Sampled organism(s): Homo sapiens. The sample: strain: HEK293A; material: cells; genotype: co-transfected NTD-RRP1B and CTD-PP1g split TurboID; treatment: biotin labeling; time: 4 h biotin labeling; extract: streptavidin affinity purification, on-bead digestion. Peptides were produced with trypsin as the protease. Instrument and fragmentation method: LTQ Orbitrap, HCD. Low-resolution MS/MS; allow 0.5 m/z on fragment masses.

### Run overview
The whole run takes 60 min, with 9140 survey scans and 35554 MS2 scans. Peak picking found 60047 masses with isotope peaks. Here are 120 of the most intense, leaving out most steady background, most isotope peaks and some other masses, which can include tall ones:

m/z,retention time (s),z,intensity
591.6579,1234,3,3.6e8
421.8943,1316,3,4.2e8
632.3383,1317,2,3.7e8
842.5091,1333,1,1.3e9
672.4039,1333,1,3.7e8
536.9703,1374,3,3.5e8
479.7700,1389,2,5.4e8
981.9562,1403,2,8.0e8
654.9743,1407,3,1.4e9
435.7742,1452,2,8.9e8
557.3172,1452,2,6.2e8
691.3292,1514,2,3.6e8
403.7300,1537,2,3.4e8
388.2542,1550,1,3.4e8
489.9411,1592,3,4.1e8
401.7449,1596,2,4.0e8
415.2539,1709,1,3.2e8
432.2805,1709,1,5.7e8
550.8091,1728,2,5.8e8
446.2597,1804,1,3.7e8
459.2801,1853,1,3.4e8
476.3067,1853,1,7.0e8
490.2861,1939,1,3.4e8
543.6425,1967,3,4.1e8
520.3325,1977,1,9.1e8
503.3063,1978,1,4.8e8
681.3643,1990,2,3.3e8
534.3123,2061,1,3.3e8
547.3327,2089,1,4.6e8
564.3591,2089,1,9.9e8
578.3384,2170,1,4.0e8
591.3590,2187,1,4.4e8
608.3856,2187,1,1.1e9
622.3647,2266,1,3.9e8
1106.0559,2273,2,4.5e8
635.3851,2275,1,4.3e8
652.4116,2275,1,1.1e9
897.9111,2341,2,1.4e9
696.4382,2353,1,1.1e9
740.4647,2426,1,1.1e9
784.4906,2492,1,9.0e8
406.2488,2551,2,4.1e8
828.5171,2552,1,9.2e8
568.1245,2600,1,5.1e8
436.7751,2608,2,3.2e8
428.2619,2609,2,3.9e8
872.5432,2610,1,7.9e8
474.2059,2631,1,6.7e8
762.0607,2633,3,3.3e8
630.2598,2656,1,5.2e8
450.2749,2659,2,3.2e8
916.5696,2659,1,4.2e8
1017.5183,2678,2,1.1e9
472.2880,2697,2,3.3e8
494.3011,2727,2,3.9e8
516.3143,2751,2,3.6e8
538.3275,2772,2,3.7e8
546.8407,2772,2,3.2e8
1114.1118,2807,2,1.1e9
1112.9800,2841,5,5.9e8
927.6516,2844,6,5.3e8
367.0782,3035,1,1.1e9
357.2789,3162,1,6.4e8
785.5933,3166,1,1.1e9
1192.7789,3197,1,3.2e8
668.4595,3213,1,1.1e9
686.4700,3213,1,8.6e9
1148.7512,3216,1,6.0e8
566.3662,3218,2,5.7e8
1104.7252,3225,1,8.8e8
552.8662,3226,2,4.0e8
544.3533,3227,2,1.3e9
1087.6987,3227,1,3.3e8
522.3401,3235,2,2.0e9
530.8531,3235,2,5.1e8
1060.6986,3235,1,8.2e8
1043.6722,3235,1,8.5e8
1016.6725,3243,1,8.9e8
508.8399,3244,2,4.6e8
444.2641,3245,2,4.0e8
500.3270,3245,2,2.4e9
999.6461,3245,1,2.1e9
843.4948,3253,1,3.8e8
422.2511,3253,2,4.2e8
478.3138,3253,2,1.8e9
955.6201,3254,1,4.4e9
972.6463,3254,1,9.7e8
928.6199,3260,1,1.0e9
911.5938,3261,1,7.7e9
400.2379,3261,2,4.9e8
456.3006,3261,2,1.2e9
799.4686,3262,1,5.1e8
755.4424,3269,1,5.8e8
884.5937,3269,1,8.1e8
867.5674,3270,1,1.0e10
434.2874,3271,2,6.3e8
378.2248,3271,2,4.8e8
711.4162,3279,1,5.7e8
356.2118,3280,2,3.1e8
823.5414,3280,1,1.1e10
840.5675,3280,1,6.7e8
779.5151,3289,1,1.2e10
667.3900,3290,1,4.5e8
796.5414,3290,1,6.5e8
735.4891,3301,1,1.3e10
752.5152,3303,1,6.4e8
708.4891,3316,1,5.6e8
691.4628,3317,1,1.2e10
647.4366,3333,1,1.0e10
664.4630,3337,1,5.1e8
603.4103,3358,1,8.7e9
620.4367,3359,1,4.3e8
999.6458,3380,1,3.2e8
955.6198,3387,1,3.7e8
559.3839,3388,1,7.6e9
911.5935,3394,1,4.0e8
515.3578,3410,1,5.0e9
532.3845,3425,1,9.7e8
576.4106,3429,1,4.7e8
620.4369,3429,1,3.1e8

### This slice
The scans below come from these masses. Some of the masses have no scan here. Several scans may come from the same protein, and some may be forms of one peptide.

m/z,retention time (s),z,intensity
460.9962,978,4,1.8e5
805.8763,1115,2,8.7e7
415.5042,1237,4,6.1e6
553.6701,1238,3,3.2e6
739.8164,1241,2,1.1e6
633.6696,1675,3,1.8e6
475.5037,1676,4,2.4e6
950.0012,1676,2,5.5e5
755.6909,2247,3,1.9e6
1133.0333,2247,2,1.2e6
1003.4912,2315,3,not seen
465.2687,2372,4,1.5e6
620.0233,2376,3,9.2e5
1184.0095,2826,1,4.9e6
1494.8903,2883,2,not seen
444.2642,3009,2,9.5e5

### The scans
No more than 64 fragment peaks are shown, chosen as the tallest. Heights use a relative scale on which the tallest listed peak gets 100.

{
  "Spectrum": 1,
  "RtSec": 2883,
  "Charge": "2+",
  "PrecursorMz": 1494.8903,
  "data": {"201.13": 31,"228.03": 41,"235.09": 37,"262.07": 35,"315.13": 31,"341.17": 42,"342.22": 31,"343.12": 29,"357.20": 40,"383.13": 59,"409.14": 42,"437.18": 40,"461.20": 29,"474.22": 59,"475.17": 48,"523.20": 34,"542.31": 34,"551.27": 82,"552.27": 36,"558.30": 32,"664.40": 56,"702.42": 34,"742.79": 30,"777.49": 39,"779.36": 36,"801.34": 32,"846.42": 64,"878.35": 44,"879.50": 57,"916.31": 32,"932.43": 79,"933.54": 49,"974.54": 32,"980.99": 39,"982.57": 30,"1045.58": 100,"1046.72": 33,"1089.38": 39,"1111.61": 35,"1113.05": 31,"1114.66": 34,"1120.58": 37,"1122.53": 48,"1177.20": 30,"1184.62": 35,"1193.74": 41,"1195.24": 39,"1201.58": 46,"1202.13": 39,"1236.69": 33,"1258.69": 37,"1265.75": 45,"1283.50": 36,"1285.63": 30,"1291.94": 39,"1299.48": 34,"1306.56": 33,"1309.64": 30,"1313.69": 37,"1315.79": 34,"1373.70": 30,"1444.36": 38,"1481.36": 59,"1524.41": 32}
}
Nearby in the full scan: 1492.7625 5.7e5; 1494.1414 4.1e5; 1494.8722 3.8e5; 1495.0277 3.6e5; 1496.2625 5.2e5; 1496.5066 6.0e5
Peak identities: none
Peptide call: no reliable match

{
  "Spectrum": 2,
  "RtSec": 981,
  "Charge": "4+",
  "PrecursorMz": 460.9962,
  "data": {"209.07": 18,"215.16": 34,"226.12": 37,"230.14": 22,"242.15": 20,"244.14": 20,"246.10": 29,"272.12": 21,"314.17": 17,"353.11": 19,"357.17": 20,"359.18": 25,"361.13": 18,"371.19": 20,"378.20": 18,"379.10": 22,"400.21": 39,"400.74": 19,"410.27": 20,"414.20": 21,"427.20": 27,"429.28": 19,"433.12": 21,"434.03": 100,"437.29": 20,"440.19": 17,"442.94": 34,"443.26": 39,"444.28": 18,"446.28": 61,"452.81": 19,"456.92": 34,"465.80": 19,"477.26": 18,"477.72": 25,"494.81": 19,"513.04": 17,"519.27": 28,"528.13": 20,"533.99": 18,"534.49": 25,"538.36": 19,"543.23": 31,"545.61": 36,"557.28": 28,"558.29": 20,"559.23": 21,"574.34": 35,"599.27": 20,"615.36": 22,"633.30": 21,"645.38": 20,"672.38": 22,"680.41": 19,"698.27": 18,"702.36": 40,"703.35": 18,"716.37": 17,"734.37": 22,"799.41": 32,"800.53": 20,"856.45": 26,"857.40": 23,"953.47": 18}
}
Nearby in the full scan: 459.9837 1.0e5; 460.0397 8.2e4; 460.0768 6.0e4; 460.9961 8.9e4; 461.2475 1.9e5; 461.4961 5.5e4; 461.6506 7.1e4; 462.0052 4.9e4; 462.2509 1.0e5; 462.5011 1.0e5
Peak identities:
359.18 y3
446.28 y4
574.34 y5
645.38 y6
702.36 y7
799.41 y8
856.45 y9
953.47 y10
477.72 y10^2
230.14 b3
599.27 b13^2
698.27 b15^2
557.28 y5-NH3 or y17^3
703.35 y7+i
800.53 y8+i
Peptide call: ATGGNR(cit)TKTPGPGAQSALR
How sure: 0.50
Other possibilities: ATGGN(deam)RTKTPGPGAQSALR [0.40]

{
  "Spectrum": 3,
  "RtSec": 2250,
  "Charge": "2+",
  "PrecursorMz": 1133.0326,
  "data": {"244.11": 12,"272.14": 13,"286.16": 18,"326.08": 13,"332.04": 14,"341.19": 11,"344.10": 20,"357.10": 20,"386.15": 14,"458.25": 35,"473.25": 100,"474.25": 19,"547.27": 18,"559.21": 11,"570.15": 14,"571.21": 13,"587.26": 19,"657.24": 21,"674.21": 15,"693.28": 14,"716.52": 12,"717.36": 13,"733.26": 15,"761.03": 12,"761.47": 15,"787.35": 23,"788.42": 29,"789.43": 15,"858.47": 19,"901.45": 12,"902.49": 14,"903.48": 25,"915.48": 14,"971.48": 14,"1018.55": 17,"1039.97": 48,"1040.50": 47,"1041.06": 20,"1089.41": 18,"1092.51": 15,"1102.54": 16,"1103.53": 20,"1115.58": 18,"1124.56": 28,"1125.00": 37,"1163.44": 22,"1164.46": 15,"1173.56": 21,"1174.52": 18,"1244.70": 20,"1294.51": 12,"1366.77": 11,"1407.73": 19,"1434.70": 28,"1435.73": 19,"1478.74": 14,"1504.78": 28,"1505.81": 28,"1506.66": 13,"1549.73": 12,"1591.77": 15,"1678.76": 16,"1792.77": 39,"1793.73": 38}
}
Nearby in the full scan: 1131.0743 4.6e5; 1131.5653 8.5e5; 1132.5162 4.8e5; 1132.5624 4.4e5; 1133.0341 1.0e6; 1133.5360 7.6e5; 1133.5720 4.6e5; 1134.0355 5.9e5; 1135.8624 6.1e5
Peak identities:
473.25 y4
716.52 y6
787.35 y7
971.48 y9
1102.54 y10
1173.56 y11
1244.70 y12
1407.73 y13
1504.78 y14
1591.77 y15
1678.76 y16
1039.97 y19^2
458.25 b4
587.26 b5
674.21 b6
761.47 b7
1092.51 b10
1163.44 b11
1294.51 b12
1478.74 b14
1549.73 b15
1792.77 b17
286.16 y2-NH3
326.08 b3-NH3
570.15 b5-NH3
657.24 b6-NH3
559.21 a5
733.26 a7
858.47 y8 or b8
1125.00 p-NH3^2
474.25 y4+i
1164.46 b11+i
1174.52 y11+i
1505.81 y14+i
1793.73 b17+i
Peptide call: ADRDESSPYAAMLAAQDVAQR
How sure: 0.99
Other possibilities: -

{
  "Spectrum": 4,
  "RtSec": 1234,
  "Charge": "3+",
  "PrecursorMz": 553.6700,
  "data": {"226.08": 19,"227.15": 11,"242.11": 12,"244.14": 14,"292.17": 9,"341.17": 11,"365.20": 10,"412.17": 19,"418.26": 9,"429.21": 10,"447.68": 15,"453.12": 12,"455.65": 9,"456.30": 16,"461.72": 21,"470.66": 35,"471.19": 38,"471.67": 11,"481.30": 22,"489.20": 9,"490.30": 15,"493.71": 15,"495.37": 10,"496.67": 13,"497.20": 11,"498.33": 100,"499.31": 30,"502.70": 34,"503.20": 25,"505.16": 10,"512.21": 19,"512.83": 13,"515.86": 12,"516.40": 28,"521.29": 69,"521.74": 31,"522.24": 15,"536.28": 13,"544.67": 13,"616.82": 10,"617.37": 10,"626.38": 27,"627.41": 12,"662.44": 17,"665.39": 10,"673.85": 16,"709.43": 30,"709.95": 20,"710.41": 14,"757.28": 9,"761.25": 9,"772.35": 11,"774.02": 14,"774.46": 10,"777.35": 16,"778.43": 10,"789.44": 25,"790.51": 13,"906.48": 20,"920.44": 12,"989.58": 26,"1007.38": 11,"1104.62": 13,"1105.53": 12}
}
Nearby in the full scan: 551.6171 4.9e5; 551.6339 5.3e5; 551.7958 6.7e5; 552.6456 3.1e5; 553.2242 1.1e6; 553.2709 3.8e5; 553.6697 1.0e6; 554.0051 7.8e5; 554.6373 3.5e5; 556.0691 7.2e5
Peak identities:
498.33 y4
626.38 y5
789.44 y6
989.58 y8
495.37 y8^2
1104.62 y9
616.82 y10^2
673.85 y11^2
709.43 y12^2
242.11 b2
757.28 b7
481.30 y4-NH3
499.31 y4+i
627.41 y5+i
790.51 y6+i
Peptide call: LKANKDSLYKPILR
How sure: 0.99
Other possibilities: -

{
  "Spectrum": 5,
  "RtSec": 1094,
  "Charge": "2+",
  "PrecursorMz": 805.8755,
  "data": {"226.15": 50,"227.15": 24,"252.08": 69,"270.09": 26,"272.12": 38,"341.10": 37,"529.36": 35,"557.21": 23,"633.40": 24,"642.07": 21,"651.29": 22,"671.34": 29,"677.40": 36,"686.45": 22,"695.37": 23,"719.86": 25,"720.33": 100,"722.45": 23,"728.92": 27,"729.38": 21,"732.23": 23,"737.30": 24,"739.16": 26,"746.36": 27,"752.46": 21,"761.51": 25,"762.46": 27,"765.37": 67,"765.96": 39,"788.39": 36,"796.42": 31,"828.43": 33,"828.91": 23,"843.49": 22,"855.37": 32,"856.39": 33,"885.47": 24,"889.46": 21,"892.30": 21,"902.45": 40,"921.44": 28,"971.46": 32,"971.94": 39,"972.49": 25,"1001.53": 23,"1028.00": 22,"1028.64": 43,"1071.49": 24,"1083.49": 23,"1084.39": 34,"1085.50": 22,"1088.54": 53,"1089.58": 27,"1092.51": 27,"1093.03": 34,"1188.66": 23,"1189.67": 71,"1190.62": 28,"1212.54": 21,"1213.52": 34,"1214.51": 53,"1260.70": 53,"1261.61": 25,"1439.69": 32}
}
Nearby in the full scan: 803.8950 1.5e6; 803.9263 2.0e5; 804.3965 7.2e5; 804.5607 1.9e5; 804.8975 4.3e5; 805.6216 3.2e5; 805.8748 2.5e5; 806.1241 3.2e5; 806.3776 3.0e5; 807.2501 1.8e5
Peak identities: none
Peptide call: no reliable match

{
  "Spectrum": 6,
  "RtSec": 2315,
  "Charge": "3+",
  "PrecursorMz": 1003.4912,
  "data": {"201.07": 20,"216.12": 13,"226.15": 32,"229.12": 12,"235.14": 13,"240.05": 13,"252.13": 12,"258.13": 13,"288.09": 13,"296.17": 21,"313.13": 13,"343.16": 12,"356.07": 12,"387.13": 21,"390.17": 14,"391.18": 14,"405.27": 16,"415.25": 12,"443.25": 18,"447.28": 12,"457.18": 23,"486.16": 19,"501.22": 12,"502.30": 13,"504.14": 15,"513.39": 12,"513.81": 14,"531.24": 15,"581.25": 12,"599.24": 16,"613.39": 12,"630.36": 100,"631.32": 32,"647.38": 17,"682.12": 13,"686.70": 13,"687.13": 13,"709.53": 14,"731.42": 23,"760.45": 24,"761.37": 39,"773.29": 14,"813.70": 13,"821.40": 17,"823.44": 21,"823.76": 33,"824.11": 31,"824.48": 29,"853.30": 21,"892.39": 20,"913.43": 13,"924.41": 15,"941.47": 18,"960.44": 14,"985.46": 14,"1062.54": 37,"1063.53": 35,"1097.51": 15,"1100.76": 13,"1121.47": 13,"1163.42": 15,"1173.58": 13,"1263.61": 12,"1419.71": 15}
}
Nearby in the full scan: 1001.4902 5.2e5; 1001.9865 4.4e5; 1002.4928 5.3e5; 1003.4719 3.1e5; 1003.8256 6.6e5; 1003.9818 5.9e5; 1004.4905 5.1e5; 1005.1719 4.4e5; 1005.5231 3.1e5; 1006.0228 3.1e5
Peak identities:
405.27 y3
630.36 y5
761.37 y6
892.39 y7
1062.54 y9
1419.71 y12
824.11 y14^2
821.40 y22^3
201.07 b2
258.13 y2-H2O
387.13 y3-H2O
296.17 b3-H2O
443.25 b4-H2O
1173.58 y21^2 or y10-NH3
631.32 y5+i
Peptide call: VTLFSDSKPLGSEDIDNQGLMMPKEEK
How sure: 0.90
Other possibilities: -

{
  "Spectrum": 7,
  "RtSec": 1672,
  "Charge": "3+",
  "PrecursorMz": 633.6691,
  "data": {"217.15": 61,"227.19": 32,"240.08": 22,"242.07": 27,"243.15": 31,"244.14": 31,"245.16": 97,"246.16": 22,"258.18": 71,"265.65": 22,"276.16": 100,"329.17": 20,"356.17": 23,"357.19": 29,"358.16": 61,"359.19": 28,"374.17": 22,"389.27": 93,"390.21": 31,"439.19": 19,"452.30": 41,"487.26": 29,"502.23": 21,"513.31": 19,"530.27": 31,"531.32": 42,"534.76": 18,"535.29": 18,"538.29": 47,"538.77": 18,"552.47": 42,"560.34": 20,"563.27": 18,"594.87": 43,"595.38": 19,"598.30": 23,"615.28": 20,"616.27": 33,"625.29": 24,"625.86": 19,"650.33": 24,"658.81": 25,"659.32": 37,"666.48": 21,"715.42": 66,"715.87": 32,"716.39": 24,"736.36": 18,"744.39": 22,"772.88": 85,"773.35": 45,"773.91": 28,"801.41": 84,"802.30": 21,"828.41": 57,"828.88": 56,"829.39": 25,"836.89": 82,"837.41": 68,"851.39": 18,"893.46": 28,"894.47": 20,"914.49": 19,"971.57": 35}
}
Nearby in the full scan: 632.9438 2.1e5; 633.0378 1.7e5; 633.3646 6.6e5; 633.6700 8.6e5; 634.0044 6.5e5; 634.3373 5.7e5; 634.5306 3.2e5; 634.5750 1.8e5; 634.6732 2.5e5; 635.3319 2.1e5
Peak identities:
530.27 y4
265.65 y4^2
538.29 y9^2
594.87 y10^2
659.32 y11^2
715.42 y12^2
772.88 y13^2
836.89 y14^2
893.46 y15^2
227.19 b2
563.27 b10^2
513.31 y4-NH3
452.30 y7^2 or b4-H2O
Peptide call: LLQDLQLGDEEDARKR
How sure: 0.99
Other possibilities: -

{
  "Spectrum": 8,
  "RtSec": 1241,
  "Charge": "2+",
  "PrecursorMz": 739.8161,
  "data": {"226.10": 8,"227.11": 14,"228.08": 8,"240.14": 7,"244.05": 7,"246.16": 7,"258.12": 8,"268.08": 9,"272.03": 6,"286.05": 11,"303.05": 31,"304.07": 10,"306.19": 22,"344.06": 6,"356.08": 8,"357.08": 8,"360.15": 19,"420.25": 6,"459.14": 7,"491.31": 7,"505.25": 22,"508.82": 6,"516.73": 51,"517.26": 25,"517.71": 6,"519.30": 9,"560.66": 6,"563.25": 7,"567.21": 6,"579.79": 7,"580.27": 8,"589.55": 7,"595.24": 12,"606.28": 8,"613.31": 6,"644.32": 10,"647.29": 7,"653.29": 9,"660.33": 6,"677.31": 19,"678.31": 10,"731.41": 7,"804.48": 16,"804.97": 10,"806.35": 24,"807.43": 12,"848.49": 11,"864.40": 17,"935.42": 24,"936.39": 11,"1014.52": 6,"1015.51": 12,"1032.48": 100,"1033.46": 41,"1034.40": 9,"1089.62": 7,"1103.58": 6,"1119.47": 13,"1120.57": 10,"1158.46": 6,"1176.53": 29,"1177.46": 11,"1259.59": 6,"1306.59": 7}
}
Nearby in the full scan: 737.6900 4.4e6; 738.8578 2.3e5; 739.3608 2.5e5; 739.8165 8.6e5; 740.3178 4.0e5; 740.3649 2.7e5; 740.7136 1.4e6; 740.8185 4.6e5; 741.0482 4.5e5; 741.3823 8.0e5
Peak identities:
306.19 y2
563.25 y4
677.31 y5
806.35 y6
935.42 y7
1032.48 y8
516.73 y8^2
1119.47 y9
1176.53 y10
303.05 b2
360.15 b3
660.33 y5-NH3
1014.52 y8-H2O
1015.51 y8-NH3
1158.46 y10-H2O
579.79 y10-H2O^2
286.05 b2-NH3
678.31 y5+i
807.43 y6+i
936.39 y7+i
1033.46 y8+i
1120.57 y9+i
1177.46 y10+i
Peptide call: (ac)-MEGSPEENKEMR
How sure: 0.99
Other possibilities: -

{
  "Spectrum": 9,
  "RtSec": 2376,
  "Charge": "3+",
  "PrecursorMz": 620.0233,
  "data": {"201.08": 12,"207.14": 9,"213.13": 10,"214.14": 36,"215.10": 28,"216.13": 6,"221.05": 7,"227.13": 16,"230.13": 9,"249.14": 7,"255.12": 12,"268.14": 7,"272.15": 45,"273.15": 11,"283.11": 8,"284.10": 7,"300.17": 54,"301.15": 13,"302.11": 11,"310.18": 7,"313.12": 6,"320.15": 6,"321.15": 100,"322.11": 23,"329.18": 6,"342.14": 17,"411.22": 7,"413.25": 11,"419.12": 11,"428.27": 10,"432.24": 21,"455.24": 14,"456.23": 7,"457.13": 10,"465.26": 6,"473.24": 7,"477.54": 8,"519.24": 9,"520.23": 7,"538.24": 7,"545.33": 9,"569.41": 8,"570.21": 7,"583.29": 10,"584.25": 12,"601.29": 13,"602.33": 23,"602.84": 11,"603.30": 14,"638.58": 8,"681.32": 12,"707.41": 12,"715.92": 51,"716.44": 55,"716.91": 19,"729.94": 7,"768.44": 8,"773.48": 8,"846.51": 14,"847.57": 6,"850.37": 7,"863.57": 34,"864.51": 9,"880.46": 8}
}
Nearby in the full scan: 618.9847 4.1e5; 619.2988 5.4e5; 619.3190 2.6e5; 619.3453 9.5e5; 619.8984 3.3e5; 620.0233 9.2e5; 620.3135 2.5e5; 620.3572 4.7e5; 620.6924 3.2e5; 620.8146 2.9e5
Peak identities:
272.15 y2
638.58 y5
863.57 y7
545.33 y9^2
602.84 y10^2
773.48 y13^2
214.14 b2
313.12 b3
255.12 y2-NH3
846.51 y7-NH3
428.27 y3 or b4
715.92 y12^2 or b13^2
847.57 y7-NH3+i
864.51 y7+i
Peptide call: VNVDPEDLIPKLPRPR
How sure: 0.99
Other possibilities: -

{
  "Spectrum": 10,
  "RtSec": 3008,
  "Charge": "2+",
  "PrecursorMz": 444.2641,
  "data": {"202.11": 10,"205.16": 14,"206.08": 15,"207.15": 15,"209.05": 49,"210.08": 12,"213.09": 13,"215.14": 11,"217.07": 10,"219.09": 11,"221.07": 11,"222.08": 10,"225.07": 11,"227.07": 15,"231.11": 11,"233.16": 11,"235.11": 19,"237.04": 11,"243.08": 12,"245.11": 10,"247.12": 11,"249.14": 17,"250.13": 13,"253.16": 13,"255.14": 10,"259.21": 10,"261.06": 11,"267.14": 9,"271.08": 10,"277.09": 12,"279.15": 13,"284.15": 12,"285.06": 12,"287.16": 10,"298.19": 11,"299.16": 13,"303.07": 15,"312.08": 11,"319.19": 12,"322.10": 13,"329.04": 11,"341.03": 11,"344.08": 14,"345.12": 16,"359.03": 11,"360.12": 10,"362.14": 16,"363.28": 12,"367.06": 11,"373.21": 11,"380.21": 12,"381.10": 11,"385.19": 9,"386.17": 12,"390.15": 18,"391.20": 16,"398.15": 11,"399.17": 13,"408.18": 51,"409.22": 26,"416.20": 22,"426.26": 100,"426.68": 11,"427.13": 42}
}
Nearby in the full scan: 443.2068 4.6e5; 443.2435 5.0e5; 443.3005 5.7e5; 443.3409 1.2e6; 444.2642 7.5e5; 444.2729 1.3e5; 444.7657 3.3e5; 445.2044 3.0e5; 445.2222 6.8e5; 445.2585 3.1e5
Peak identities: none
Peptide call: unidentified

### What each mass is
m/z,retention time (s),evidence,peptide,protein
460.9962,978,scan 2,ATGGNR(cit)TKTPGPGAQSALR (site uncertain),RPS14
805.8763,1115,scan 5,unknown,-
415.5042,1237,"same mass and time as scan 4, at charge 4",LKANKDSLYKPILR,BMS1
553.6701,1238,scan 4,LKANKDSLYKPILR,BMS1
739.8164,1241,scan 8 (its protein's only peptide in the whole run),(ac)-MEGSPEENKEMR,ACACA (rests on one peptide)
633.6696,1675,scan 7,LLQDLQLGDEEDARKR,BMS1
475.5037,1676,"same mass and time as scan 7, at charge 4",LLQDLQLGDEEDARKR,BMS1
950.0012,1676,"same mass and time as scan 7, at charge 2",LLQDLQLGDEEDARKR,BMS1
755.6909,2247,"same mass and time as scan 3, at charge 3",ADRDESSPYAAMLAAQDVAQR,RPS14
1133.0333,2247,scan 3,ADRDESSPYAAMLAAQDVAQR,RPS14
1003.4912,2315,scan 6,VTLFSDSKPLGSEDIDNQGLMMPKEEK,BMS1
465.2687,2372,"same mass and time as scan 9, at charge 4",VNVDPEDLIPKLPRPR,BOP1
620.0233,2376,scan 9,VNVDPEDLIPKLPRPR,BOP1
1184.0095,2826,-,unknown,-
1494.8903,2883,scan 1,unknown,-
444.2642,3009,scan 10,unknown,-

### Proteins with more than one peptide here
- Scans 2 and 3: 2 peptides of Small ribosomal subunit protein uS11 (RPS14, P62263). These scans cover residues 64-84 and 99-117 of its 151 residues.
- Scans 4, 6 and 7: 3 peptides of Ribosome biogenesis protein BMS1 homolog (BMS1, Q14692). These scans cover residues 25-40, 392-418 and 1143-1156 of its 1282 residues.